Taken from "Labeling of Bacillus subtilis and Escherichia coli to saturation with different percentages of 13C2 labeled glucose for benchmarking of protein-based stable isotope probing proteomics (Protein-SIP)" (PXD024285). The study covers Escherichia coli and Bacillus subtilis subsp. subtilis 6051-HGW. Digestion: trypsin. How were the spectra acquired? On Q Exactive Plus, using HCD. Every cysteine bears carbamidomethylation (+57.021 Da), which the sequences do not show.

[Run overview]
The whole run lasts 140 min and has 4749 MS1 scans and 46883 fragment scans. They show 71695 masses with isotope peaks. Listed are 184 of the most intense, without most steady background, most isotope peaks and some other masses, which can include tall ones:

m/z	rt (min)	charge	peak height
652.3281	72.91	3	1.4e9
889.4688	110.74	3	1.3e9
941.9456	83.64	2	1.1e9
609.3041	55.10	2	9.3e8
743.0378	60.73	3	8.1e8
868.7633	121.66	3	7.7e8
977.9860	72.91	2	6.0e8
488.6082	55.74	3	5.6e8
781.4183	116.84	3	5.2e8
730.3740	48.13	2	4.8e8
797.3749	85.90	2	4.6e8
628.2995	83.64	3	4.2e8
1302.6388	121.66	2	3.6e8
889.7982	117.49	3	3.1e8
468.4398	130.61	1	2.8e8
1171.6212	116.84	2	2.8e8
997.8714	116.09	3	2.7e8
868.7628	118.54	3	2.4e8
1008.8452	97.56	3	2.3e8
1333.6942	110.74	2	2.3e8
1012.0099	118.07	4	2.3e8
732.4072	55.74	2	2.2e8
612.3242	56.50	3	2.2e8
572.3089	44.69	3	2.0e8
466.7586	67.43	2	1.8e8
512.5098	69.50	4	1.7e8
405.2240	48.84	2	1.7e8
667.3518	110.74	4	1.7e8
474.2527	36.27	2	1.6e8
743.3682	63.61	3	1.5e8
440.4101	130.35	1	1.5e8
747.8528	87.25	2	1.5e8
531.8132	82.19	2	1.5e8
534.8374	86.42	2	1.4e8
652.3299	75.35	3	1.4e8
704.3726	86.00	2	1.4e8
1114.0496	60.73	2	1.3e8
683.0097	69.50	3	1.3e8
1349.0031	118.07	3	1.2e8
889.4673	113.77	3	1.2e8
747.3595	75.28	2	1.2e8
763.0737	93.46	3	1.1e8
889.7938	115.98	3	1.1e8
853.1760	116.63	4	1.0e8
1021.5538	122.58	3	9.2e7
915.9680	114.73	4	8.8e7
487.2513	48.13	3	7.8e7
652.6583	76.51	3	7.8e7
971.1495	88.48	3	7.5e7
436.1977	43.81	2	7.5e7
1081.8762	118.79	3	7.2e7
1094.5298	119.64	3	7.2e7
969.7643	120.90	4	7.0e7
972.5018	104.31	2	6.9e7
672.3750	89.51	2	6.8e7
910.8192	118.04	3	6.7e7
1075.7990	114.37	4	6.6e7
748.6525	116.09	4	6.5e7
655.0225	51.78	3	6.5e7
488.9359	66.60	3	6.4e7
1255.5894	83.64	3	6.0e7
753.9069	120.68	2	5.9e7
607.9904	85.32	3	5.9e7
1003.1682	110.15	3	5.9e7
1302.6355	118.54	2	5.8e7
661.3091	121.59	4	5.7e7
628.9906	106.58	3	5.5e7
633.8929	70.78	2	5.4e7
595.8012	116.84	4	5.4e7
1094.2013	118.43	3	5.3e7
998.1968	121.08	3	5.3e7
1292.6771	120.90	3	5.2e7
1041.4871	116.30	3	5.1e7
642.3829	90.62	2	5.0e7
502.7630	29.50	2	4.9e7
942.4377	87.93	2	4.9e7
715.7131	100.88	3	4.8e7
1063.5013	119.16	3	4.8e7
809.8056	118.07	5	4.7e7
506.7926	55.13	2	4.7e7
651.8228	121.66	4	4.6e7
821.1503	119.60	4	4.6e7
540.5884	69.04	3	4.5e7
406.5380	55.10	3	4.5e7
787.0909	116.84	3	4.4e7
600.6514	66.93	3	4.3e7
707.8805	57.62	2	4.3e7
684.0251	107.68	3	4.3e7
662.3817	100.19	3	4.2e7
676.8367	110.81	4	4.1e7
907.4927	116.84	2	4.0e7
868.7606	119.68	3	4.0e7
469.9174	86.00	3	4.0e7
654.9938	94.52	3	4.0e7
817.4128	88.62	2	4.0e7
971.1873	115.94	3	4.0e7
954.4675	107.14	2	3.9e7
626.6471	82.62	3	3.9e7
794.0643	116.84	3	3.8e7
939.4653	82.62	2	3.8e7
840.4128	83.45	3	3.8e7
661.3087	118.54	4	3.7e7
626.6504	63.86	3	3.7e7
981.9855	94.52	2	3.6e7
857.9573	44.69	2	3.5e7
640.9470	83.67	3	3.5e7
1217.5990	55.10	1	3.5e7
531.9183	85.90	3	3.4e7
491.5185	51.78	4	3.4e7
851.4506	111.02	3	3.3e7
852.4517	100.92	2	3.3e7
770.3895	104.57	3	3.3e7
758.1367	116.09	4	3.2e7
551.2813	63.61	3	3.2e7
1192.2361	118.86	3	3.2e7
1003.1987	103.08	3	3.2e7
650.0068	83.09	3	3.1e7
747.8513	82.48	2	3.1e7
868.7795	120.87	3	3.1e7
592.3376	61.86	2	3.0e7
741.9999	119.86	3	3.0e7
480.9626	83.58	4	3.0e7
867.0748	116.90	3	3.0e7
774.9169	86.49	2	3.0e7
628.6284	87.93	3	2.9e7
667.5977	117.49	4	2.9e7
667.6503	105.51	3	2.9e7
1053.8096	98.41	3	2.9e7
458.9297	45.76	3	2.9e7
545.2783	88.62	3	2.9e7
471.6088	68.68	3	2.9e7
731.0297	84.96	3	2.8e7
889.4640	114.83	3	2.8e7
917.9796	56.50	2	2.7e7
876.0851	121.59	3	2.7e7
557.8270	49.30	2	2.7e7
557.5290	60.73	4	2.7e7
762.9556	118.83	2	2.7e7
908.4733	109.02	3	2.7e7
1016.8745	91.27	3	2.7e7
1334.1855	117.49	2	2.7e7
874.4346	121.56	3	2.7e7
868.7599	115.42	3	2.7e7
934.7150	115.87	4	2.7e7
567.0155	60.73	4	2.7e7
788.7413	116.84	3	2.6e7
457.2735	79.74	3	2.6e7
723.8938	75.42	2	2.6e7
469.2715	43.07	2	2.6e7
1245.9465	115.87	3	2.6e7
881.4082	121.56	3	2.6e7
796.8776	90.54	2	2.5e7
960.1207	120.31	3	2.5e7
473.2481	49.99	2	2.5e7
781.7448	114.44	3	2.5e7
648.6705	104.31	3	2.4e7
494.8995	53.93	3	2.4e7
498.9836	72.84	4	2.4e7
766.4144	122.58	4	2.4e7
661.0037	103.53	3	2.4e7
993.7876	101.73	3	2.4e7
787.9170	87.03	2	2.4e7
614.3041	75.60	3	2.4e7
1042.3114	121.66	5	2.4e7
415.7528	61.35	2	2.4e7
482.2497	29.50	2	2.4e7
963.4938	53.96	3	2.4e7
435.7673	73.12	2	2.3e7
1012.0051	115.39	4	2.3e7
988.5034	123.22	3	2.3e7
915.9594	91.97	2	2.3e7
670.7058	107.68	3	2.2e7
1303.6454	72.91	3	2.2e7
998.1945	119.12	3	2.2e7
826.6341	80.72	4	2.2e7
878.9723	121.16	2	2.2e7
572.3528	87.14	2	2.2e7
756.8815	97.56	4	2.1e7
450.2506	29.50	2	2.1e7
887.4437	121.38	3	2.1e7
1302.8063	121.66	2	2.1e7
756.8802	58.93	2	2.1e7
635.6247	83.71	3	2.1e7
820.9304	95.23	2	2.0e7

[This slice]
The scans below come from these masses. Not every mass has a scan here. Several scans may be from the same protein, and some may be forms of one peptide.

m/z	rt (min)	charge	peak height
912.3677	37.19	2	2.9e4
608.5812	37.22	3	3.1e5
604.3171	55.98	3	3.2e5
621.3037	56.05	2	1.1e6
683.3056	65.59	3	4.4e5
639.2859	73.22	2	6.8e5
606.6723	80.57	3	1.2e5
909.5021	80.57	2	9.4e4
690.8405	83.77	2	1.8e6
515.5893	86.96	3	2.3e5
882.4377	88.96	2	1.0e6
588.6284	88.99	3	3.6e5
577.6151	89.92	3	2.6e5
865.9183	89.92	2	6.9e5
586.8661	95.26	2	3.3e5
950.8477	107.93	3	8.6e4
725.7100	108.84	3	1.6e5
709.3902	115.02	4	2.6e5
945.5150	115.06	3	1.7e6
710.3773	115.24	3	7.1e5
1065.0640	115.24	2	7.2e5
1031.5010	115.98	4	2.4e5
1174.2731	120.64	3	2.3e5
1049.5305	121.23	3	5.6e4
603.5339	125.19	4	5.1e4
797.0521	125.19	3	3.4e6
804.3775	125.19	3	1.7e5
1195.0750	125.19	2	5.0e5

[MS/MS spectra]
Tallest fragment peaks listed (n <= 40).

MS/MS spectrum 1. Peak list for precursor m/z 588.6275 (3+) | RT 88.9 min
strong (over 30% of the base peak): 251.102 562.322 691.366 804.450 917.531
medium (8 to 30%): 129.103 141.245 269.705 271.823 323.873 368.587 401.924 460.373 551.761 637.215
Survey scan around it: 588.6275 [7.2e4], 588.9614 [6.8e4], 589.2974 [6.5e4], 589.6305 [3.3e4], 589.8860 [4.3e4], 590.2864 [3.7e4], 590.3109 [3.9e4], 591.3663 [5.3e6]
Suggested sequence: DYDENPLIIESGTGIK, probable, 90%
Protein: L-Lysine--8-amino-7-oxononanoate transaminase (bioK, P53555)
Fragment annotation:
562.322,y6+
691.366,y7+
804.450,y8+
917.531,y9+
637.215,b5+
129.103,y1-H2O+
251.102,a2+

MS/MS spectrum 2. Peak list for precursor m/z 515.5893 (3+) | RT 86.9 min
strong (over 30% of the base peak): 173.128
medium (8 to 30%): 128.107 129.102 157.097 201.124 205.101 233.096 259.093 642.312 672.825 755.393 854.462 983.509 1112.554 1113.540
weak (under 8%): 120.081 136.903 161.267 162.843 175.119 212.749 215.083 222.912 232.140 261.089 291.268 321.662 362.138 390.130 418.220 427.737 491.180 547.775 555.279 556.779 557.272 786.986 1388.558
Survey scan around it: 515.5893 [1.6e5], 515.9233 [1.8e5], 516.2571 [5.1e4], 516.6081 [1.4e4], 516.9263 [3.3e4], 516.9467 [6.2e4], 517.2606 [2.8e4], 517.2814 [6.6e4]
Suggested sequence: TVTMEEVLSHWGR, secure, 99%
Protein: ATP-dependent dethiobiotin synthetase BioD (bioD, P53558)
Fragment annotation:
175.119,y1+
232.140,y2+
418.220,y3+
555.279,y4+
642.312,y5+
321.662,y5++
755.393,y6+
854.462,y7+
427.737,y7++
983.509,y8+
1112.554,y9+
556.779,y9++
672.825,y11++
201.124,b2+
547.775,y9-H2O++
173.128,a2+
205.101,int(TM-CO)
215.083,int(TM-H2O)
233.096,int(TM)
259.093,int(EE)
261.089,int(ME)
362.138,int(TME)
491.180,int(TMEE)

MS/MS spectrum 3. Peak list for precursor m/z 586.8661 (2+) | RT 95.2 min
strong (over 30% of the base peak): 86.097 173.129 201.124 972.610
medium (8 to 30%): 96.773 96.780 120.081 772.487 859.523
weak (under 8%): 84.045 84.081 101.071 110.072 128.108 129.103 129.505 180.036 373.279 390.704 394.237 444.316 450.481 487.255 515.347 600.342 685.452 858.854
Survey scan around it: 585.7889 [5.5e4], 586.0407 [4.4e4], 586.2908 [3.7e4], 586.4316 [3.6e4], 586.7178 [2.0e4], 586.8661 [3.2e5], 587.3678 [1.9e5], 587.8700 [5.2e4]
Suggested sequence: TVISSGLAALLK, secure, 99%
Protein: ATP-dependent dethiobiotin synthetase BioD (bioD, P53558)
Fragment annotation:
373.279,y3+
444.316,y4+
515.347,y5+
685.452,y7+
772.487,y8+
859.523,y9+
972.610,y10+
201.124,b2+
129.103,y1-H2O+
173.129,a2+
84.081,imm(K-NH3)
86.097,imm(L/I)

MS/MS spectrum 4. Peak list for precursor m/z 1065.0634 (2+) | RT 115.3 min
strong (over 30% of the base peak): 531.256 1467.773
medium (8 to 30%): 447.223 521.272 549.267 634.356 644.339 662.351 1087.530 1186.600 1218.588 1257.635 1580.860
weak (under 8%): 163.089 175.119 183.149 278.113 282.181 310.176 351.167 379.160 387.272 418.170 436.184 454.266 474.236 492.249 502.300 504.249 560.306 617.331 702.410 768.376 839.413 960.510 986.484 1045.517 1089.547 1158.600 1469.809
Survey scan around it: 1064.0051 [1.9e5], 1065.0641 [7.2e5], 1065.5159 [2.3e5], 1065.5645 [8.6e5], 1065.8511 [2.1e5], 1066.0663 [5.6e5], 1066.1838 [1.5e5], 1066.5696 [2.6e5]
Suggested sequence: GITGGYLPIAVTFATEDIYK, probable, 90%
Protein: L-Lysine--8-amino-7-oxononanoate transaminase (bioK, P53555)
Fragment annotation:
310.176,y2+
768.376,y6+
839.413,y7+
986.484,y8+
1087.530,y9+
1186.600,y10+
1257.635,y11+
1467.773,y13+
1580.860,y14+
549.267,b6+
662.351,b7+
531.256,b6-H2O+
644.339,b7-H2O+
521.272,a6+
634.356,a7+
278.113,int(GGY)
282.181,int(PIA)
379.160,int(TGGY)

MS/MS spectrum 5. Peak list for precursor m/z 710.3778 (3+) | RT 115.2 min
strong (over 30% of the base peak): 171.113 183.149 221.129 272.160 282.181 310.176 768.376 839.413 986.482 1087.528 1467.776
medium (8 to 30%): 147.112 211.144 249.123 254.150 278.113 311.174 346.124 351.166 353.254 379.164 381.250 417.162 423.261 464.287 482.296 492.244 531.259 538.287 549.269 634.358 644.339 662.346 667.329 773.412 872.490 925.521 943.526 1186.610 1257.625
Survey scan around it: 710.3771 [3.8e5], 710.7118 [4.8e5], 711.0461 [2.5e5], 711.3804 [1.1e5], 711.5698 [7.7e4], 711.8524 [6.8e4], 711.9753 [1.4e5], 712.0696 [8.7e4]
The same neutral mass as scan 4, at another charge and at about the same time. Shared peaks include that scan's y2+, y6+, y7+, y8+, y9+, y10+, y11+ and y13+.
Suggested sequence: GITGGYLPIAVTFATEDIYK, secure, 99%
Protein: L-Lysine--8-amino-7-oxononanoate transaminase (bioK, P53555)
Fragment annotation:
147.112,y1+
310.176,y2+
423.261,y3+
538.287,y4+
667.329,y5+
768.376,y6+
839.413,y7+
986.482,y8+
1087.528,y9+
1186.610,y10+
1257.625,y11+
1467.776,y13+
171.113,b2+
272.160,b3+
549.269,b6+
662.346,b7+
872.490,b9+
943.526,b10+
254.150,b3-H2O+
311.174,b4-H2O+
531.259,b6-H2O+
644.339,b7-H2O+
925.521,b10-H2O+
634.358,a7+
183.149,int(LP-CO)
211.144,int(LP)
221.129,int(TF-CO)
249.123,int(TF)
278.113,int(GGY)
282.181,int(PIA)
346.124,int(TED)
379.164,int(TGGY)
381.250,int(PIAV)
417.162,int(ATED)
482.296,int(PIAVT)

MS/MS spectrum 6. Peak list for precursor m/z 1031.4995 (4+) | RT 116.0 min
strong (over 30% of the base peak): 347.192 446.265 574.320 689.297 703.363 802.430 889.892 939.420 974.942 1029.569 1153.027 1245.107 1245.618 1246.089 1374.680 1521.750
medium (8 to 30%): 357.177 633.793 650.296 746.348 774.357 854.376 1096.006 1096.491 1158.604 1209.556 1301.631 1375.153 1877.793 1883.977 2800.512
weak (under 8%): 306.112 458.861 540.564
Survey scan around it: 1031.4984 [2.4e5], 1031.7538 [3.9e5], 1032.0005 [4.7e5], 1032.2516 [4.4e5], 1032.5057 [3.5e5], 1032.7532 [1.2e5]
Suggested sequence: TFFHGHSYTGNQLGCAVALENLALFESENIVEQVAEK, secure, 99%
Protein: L-Lysine--8-amino-7-oxononanoate transaminase (bioK, P53555)
Fragment annotation:
347.192,y3+
446.265,y4+
574.320,y5+
703.363,y6+
802.430,y7+
1029.569,y9+
1158.604,y10+
1245.618,y11+
1374.680,y12+
1521.750,y13+
689.297,b12++
774.357,b14++
854.376,b15++
889.892,b16++
939.420,b17++
974.942,b18++
650.296,b18+++
1096.006,b20++
1153.027,b21++
1209.556,b22++
1245.107,b23++
1301.631,b24++
1375.153,b25++
357.177,int(LEN)

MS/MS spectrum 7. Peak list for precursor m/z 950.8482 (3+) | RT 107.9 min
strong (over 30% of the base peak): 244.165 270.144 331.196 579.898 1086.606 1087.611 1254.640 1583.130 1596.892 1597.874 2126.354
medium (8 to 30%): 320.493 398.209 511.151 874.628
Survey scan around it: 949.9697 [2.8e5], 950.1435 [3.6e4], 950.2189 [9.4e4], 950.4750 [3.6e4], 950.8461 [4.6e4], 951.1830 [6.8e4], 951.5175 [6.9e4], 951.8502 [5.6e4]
Suggested sequence: IAHSTLLGM(ox)TNVPATQLAETLIDISPK, uncertain, 60%; none of these, uncertain, 40%
Protein: L-Lysine--8-amino-7-oxononanoate transaminase (bioK, P53555), if the peptide is right
Fragment annotation:
244.165,y2+
331.196,y3+
1086.606,y10+
1596.892,y15+
1254.640,b12+
270.144,int(PAT)
1087.611,y10+ iso1

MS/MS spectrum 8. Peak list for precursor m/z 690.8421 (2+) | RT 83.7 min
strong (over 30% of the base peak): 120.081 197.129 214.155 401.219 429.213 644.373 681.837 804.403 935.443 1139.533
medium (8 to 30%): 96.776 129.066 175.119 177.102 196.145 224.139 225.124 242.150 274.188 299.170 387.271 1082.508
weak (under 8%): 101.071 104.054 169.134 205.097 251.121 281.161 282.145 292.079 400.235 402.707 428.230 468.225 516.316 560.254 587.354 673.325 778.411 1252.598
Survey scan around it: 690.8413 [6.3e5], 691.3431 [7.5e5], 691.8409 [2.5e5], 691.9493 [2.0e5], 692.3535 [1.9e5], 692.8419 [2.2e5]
Suggested sequence: QLGFMCGAELVR, secure, 99%
Protein: L-Lysine--8-amino-7-oxononanoate transaminase (bioK, P53555)
Fragment annotation:
175.119,y1+
274.188,y2+
387.271,y3+
516.316,y4+
587.354,y5+
644.373,y6+
804.403,y7+
402.707,y7++
935.443,y8+
468.225,y8++
1082.508,y9+
1139.533,y10+
242.150,b2+
299.170,b3+
224.139,b2-H2O+
225.124,b2-NH3+
281.161,b3-H2O+
282.145,b3-NH3+
428.230,b4-H2O+
429.213,b4-NH3+
560.254,b5-NH3+
101.071,a1+
214.155,a2+
681.837,precursor-H2O++
129.066,int(GA)
177.102,int(GF-CO)
205.097,int(GF)
292.079,int(MC)
104.054,imm(M)
120.081,imm(F)

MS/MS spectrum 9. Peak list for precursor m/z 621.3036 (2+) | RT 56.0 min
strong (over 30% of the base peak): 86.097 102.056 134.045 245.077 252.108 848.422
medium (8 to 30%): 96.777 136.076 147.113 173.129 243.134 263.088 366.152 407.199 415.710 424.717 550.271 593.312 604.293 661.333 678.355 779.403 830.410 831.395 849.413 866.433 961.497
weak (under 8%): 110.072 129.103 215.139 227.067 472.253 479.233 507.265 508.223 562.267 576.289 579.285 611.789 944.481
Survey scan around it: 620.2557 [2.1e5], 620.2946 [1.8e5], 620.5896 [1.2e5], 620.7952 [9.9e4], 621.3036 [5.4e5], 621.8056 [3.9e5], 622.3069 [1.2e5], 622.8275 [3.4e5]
Suggested sequence: QAIHEVTSLED, secure, 99%
Protein: L-Lysine--8-amino-7-oxononanoate transaminase (bioK, P53555)
Fragment annotation:
134.045,y1+
263.088,y2+
579.285,b5+
678.355,b6+
779.403,b7+
866.433,b8+
245.077,y2-H2O+
562.267,b5-NH3+
661.333,b6-NH3+
848.422,b8-H2O+
849.413,b8-NH3+
424.717,b8-H2O++
961.497,b9-H2O+
215.139,int(LE-CO)
243.134,int(LE)
86.097,imm(L/I)
102.056,imm(E)
110.072,imm(H)

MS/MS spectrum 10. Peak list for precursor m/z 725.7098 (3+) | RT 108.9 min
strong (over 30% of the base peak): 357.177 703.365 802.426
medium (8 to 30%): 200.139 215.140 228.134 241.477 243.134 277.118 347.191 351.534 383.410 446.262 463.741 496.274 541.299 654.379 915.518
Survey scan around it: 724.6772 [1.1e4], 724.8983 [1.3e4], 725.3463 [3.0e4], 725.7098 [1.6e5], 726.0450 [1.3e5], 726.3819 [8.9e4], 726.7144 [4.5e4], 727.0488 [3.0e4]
Compared with scan 6, the neutral mass is about 1947.86 Da lighter. The peaks in common include that scan's y3+, y4+, y6+ and y7+.
Suggested sequence: LENLALFESENIVEQVAEK, secure, 99%
Protein: L-Lysine--8-amino-7-oxononanoate transaminase (bioK, P53555)
Fragment annotation:
347.191,y3+
446.262,y4+
703.365,y6+
802.426,y7+
915.518,y8+
243.134,b2+
357.177,b3+
541.299,b5+
654.379,b6+
215.140,a2+
200.139,int(NL-CO)
228.134,int(NL)
277.118,int(FE)

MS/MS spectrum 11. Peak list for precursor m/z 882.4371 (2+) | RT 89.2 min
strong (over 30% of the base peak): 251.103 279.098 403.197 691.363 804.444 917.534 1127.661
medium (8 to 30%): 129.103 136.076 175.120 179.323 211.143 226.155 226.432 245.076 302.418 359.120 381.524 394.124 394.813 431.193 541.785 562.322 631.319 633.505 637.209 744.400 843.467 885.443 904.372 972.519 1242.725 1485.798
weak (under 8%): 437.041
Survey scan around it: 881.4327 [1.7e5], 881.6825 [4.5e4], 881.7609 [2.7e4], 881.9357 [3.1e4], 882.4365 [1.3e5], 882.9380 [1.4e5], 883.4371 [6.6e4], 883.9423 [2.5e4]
The same neutral mass as scan 1, at another charge and at about the same time. The peaks in common include scan 1's b5+, y6+, y7+, y8+ and y9+.
Suggested sequence: DYDENPLIIESGTGIK, probable, 90%
Protein: L-Lysine--8-amino-7-oxononanoate transaminase (bioK, P53555)
Fragment annotation:
562.322,y6+
691.363,y7+
804.444,y8+
917.534,y9+
1127.661,y11+
1485.798,y14+
279.098,b2+
394.124,b3+
637.209,b5+
129.103,y1-H2O+
251.103,a2+
211.143,int(PL)
245.076,int(DE)
359.120,int(DEN)
136.076,imm(Y)

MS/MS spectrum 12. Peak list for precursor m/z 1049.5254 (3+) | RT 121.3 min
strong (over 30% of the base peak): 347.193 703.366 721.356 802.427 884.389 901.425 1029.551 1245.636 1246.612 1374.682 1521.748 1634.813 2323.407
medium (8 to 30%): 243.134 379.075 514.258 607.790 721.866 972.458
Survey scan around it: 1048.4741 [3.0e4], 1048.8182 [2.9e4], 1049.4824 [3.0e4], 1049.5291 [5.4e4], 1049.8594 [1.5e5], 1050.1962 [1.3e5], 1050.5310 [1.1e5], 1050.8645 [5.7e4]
Against scan 10, this peptide measures about 971.45 Da heavier. Recurring here: scan 10's y3+, y6+ and y7+.
Suggested sequence: TGNQLGCAVALENLALFESENIVEQVAEK, probable, 90%
Protein: L-Lysine--8-amino-7-oxononanoate transaminase (bioK, P53555)
Fragment annotation:
347.193,y3+
703.366,y6+
802.427,y7+
1029.551,y9+
1245.636,y11+
1374.682,y12+
1521.748,y13+
1634.813,y14+
514.258,b5+
901.425,b9+
972.458,b10+
884.389,b9-NH3+
243.134,int(LE)

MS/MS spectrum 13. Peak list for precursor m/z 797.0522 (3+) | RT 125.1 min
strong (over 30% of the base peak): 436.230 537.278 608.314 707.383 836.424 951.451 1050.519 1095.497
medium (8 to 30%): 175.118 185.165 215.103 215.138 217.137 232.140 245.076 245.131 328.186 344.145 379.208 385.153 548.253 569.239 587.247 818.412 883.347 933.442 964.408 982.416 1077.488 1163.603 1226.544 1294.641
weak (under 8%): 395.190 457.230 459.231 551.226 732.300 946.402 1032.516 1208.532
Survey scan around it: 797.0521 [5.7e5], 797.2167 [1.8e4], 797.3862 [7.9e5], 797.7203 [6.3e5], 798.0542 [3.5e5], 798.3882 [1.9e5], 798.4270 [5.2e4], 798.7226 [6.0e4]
Suggested sequence: ELCTTYDVLMIVDEVATGFGR, secure, 99%
Protein: L-Lysine--8-amino-7-oxononanoate transaminase (bioK, P53555)
Fragment annotation:
175.118,y1+
232.140,y2+
379.208,y3+
436.230,y4+
537.278,y5+
608.314,y6+
707.383,y7+
836.424,y8+
951.451,y9+
1050.519,y10+
1163.603,y11+
1294.641,y12+
883.347,b7+
982.416,b8+
1095.497,b9+
1226.544,b10+
818.412,y8-H2O+
933.442,y9-H2O+
1032.516,y10-H2O+
385.153,b3-H2O+
587.247,b5-H2O+
964.408,b8-H2O+
1077.488,b9-H2O+
1208.532,b10-H2O+
215.138,a2+
215.103,int(DV)
217.137,int(LM-CO)
245.076,int(DE)
245.131,int(LM)
328.186,int(DVL)
344.145,int(VDE)
457.230,int(IVDE)

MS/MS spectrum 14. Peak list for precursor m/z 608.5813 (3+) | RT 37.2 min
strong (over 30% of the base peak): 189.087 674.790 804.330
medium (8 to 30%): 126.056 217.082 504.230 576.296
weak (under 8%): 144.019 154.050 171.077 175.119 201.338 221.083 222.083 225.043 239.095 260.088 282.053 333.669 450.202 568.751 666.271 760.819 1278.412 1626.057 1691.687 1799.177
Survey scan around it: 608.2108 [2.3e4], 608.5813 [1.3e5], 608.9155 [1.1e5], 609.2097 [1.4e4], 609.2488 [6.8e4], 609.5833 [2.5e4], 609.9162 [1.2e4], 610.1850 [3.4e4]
Suggested sequence: SESGDPDECRDQCLR, secure, 99%
Protein: L-Lysine--8-amino-7-oxononanoate transaminase (bioK, P53555)
Fragment annotation:
175.119,y1+
576.296,y4+
504.230,y7++
568.751,y8++
674.790,y10++
760.819,y12++
804.330,y13++
217.082,b2+
189.087,a2+
260.088,int(SGD)

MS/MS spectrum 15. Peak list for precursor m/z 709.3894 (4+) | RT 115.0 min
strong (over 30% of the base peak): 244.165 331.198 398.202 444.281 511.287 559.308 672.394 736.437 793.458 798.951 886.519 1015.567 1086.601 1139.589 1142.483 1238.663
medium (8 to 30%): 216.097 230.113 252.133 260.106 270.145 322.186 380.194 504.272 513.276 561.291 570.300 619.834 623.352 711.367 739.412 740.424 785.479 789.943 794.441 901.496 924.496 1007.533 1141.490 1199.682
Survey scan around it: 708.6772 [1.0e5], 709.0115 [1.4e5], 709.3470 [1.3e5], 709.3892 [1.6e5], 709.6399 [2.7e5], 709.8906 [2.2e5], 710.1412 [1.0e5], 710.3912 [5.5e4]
Suggested sequence: IAHSTLLGMTNVPATQLAETLIDISPK, secure, 99%
Protein: L-Lysine--8-amino-7-oxononanoate transaminase (bioK, P53555)
Fragment annotation:
244.165,y2+
331.198,y3+
444.281,y4+
559.308,y5+
672.394,y6+
785.479,y7+
886.519,y8+
1015.567,y9+
1086.601,y10+
1199.682,y11+
798.951,y15++
322.186,b3+
623.352,b6+
736.437,b7+
793.458,b8+
924.496,b9+
513.276,b10++
1139.589,b11+
570.300,b11++
1238.663,b12+
619.834,b12++
789.943,y15-H2O++
1007.533,b10-H2O+
504.272,b10-H2O++
561.291,b11-H2O++
901.496,b18-H2O++
216.097,int(TN)
230.113,int(TQ)
252.133,int(PAT-H2O)
270.145,int(PAT)
398.202,int(PATQ)
511.287,int(PATQL)

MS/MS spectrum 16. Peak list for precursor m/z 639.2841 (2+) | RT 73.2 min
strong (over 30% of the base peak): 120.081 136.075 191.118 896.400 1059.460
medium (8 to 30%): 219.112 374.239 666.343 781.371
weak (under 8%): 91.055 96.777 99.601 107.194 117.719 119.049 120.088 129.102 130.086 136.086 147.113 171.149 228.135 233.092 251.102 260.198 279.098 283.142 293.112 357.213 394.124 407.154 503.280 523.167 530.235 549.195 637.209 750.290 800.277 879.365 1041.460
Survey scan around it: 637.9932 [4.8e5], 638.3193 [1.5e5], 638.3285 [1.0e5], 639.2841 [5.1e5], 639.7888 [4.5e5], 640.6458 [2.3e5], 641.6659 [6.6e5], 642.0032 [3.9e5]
Suggested sequence: AFYDDYENLK, probable, 90%
Protein: L-Lysine--8-amino-7-oxononanoate transaminase (bioK, P53555)
Fragment annotation:
147.113,y1+
260.198,y2+
374.239,y3+
503.280,y4+
666.343,y5+
781.371,y6+
896.400,y7+
1059.460,y8+
530.235,y8++
219.112,b2+
129.102,y1-H2O+
130.086,y1-NH3+
357.213,y3-NH3+
879.365,y7-NH3+
1041.460,y8-H2O+
191.118,a2+
228.135,int(NL)
251.102,int(YD-CO)
279.098,int(YD)
293.112,int(YE)
394.124,int(YDD)
407.154,int(YEN)
523.167,int(DDYE)
120.081,imm(F)
136.075,imm(Y)

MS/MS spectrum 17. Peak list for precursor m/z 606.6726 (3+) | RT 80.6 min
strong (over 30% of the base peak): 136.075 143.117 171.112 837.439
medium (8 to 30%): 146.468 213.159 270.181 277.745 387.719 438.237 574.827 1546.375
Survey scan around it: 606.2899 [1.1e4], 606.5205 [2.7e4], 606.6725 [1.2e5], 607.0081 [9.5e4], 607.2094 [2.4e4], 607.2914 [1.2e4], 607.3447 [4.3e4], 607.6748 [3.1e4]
Suggested sequence: AVVLGTEPTIQSAIYQK, probable, 90%
Protein: Broad specificity amino-acid racemase RacX (racX, P32960)
Fragment annotation:
438.237,y3+
837.439,y7+
574.827,y10++
171.112,b2+
270.181,b3+
143.117,a2+
213.159,int(VL)
136.075,imm(Y)

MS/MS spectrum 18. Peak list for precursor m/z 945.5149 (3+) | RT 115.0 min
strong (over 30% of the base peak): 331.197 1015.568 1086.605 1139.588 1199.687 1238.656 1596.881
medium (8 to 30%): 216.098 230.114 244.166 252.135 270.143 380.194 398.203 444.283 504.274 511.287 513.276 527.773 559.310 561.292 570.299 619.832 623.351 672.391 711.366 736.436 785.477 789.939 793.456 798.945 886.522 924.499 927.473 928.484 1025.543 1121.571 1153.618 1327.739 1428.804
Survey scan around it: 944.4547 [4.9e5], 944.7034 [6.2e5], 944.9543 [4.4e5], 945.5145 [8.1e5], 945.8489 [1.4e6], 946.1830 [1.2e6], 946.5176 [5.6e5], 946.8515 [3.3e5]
Same neutral mass as scan 15, at another charge and at about the same time. Shared peaks include scan 15's y5+, y6+, y7+, y8+, y9+, y10+, y11+ and y15++.
Suggested sequence: IAHSTLLGMTNVPATQLAETLIDISPK, secure, 99%
Protein: L-Lysine--8-amino-7-oxononanoate transaminase (bioK, P53555)
Fragment annotation:
244.166,y2+
331.197,y3+
444.283,y4+
559.310,y5+
672.391,y6+
785.477,y7+
886.522,y8+
1015.568,y9+
1086.605,y10+
1199.687,y11+
1327.739,y12+
1428.804,y13+
1596.881,y15+
798.945,y15++
623.351,b6+
736.436,b7+
793.456,b8+
924.499,b9+
1025.543,b10+
513.276,b10++
1139.588,b11+
570.299,b11++
1238.656,b12+
619.832,b12++
789.939,y15-H2O++
504.274,b10-H2O++
1121.571,b11-H2O+
561.292,b11-H2O++
216.098,int(TN)
230.114,int(TQ)
252.135,int(PAT-H2O)
270.143,int(PAT)
398.203,int(PATQ)
511.287,int(PATQL)

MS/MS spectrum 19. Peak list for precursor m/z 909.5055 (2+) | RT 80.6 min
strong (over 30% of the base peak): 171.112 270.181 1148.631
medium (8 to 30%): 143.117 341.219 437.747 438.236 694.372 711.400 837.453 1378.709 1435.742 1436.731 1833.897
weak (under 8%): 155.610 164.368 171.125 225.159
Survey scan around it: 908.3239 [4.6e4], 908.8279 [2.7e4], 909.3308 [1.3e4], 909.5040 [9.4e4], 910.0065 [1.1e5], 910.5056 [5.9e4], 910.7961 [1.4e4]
Same neutral mass as scan 17, at another charge and at about the same time. The peaks in common include that scan's b2+, b3+, y3+ and y7+.
Suggested sequence: AVVLGTEPTIQSAIYQK, probable, 90%
Protein: Broad specificity amino-acid racemase RacX (racX, P32960)
Fragment annotation:
438.236,y3+
837.453,y7+
1148.631,y10+
1378.709,y12+
1435.742,y13+
171.112,b2+
270.181,b3+
143.117,a2+

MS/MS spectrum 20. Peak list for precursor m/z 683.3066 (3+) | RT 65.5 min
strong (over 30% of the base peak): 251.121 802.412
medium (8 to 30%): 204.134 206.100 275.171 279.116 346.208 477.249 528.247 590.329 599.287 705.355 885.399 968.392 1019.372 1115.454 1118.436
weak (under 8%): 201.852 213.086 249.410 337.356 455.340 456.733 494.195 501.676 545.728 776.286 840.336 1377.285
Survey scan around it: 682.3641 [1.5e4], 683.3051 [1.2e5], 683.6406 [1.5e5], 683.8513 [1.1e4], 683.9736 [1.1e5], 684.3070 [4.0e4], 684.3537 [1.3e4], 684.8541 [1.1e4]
Suggested sequence: MFACEHENVQPDLMAAGK, secure, 99%
Protein: L-Lysine--8-amino-7-oxononanoate transaminase (bioK, P53555)
Fragment annotation:
204.134,y2+
275.171,y3+
346.208,y4+
477.249,y5+
590.329,y6+
705.355,y7+
802.412,y8+
885.399,y16++
279.116,b2+
776.286,b6+
1019.372,b8+
1118.436,b9+
456.733,y9-H2O++
501.676,b8-NH3++
251.121,a2+
213.086,int(PD)
528.247,int(PDLMA)
599.287,int(PDLMAA)

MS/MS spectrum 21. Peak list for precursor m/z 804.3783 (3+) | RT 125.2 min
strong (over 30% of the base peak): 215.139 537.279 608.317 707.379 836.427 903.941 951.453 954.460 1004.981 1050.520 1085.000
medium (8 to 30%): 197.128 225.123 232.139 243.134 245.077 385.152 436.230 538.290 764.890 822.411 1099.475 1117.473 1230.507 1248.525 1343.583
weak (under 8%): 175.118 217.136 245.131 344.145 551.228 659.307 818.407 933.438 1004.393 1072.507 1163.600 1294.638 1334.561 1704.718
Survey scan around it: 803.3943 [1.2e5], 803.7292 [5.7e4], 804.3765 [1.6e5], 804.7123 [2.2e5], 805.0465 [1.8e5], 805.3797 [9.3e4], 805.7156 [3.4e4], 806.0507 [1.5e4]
Against scan 13, this peptide measures about 21.98 Da heavier. Recurring here: scan 13's y5+, y6+, y7+, y8+, y9+, y10+, y11+ and y12+. Moved by the same mass: that scan's b8+ to 1004.393, b9+ to 1117.473, b10+ to 1248.525.
Suggested sequence: ELCTTYDVLMIVDEVATGFGR, carrying a sodium ion in place of a proton (+21.982 Da) at an undetermined site, probable, 90%
Protein: L-Lysine--8-amino-7-oxononanoate transaminase (bioK, P53555)
Fragment annotation:
175.118,y1+
232.139,y2+
436.230,y4+
537.279,y5+
608.317,y6+
707.379,y7+
836.427,y8+
951.453,y9+
1050.520,y10+
1163.600,y11+
1294.638,y12+
822.411,y15++
903.941,y16++
954.460,y17++
1004.981,y18++
1085.000,y19++
243.134,b2+
1004.393,b8+
1117.473,b9+
1248.525,b10+
1704.718,b14+
818.407,y8-H2O+
933.438,y9-H2O+
225.123,b2-H2O+
385.152,b3-H2O+
1099.475,b9-H2O+
1230.507,b10-H2O+
1343.583,b11-H2O+
215.139,a2+
217.136,int(LM-CO)
245.077,int(DE)
245.131,int(LM)
344.145,int(VDE)

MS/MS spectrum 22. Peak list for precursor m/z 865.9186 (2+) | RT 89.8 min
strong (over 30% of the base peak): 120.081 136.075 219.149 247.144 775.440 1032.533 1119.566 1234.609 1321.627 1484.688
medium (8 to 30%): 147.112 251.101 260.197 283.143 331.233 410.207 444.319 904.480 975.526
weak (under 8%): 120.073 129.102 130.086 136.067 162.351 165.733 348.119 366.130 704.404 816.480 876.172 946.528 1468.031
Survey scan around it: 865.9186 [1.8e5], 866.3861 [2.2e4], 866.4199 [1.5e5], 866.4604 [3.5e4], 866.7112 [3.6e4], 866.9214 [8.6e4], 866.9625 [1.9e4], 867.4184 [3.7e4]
Suggested sequence: VFYSDSGAEAMEIALK, secure, 99%
Protein: L-Lysine--8-amino-7-oxononanoate transaminase (bioK, P53555)
Fragment annotation:
147.112,y1+
260.197,y2+
331.233,y3+
444.319,y4+
704.404,y6+
775.440,y7+
904.480,y8+
975.526,y9+
1032.533,y10+
1119.566,y11+
1234.609,y12+
1321.627,y13+
1484.688,y14+
247.144,b2+
410.207,b3+
129.102,y1-H2O+
130.086,y1-NH3+
219.149,a2+
251.101,int(YS)
348.119,int(YSD-H2O)
366.130,int(YSD)
120.081,imm(F)
136.075,imm(Y)

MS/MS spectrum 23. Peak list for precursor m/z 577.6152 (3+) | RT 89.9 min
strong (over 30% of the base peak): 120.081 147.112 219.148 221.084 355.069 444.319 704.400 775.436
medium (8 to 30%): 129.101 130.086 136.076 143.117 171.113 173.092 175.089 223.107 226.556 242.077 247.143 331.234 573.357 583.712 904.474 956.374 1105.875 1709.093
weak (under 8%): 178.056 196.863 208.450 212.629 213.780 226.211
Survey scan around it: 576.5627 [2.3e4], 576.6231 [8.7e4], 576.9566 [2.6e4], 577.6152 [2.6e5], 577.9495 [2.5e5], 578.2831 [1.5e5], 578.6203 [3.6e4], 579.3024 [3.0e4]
The same neutral mass as scan 22, at another charge and at about the same time. Recurring here: that scan's b2+, y1+, y3+, y4+, y6+, y7+ and y8+.
Suggested sequence: VFYSDSGAEAMEIALK, secure, 99%
Protein: L-Lysine--8-amino-7-oxononanoate transaminase (bioK, P53555)
Fragment annotation:
147.112,y1+
331.234,y3+
444.319,y4+
573.357,y5+
704.400,y6+
775.436,y7+
904.474,y8+
247.143,b2+
129.101,y1-H2O+
130.086,y1-NH3+
219.148,a2+
120.081,imm(F)
136.076,imm(Y)

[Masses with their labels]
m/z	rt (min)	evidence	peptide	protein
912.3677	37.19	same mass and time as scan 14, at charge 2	SESGDPDECRDQCLR	bioK
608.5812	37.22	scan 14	SESGDPDECRDQCLR	bioK
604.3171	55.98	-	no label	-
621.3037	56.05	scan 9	QAIHEVTSLED	bioK
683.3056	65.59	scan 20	MFACEHENVQPDLMAAGK	bioK
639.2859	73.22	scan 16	AFYDDYENLK	bioK
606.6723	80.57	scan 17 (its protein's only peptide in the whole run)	AVVLGTEPTIQSAIYQK	racX (rests on one peptide)
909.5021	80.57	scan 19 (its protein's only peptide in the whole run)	AVVLGTEPTIQSAIYQK	racX (rests on one peptide)
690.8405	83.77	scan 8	QLGFMCGAELVR	bioK
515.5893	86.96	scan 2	TVTMEEVLSHWGR	bioD
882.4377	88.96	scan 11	DYDENPLIIESGTGIK	bioK
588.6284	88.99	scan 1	DYDENPLIIESGTGIK	bioK
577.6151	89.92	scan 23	VFYSDSGAEAMEIALK	bioK
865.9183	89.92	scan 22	VFYSDSGAEAMEIALK	bioK
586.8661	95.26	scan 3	TVISSGLAALLK	bioD
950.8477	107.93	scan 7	IAHSTLLGM(ox)TNVPATQLAETLIDISPK (uncertain)	bioK, if the peptide is right
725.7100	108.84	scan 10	LENLALFESENIVEQVAEK	bioK
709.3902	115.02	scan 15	IAHSTLLGMTNVPATQLAETLIDISPK	bioK
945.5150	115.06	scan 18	IAHSTLLGMTNVPATQLAETLIDISPK	bioK
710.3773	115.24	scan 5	GITGGYLPIAVTFATEDIYK	bioK
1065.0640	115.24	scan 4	GITGGYLPIAVTFATEDIYK	bioK
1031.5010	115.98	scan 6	TFFHGHSYTGNQLGCAVALENLALFESENIVEQVAEK	bioK
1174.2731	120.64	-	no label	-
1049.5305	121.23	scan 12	TGNQLGCAVALENLALFESENIVEQVAEK	bioK
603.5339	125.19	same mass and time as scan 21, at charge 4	ELCTTYDVLMIVDEVATGFGR plus a sodium ion in place of a proton (+21.982 Da), site not determined	bioK
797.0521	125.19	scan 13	ELCTTYDVLMIVDEVATGFGR	bioK
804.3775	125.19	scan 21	ELCTTYDVLMIVDEVATGFGR with a sodium ion in place of a proton (+21.982 Da) (unlocalised)	bioK
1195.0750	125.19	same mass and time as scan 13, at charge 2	ELCTTYDVLMIVDEVATGFGR	bioK

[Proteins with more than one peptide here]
- Scans 1, 4, 5, 6, 8, 9, 10, 11, 12, 13, 14, 15, 16, 18, 20, 21, 22 and 23: 13 peptides of L-Lysine--8-amino-7-oxononanoate transaminase (bioK, P53555). These scans cover residues 22-37, 76-102, 107-122, 184-198, 239-259, 263-347, 369-380 and 438-448 of its 448 residues. Scan 7 may belong here too.
- Scans 2 and 3: 2 peptides of ATP-dependent dethiobiotin synthetase BioD (bioD, P53558). These scans cover residues 16-27 and 89-101 of its 231 residues.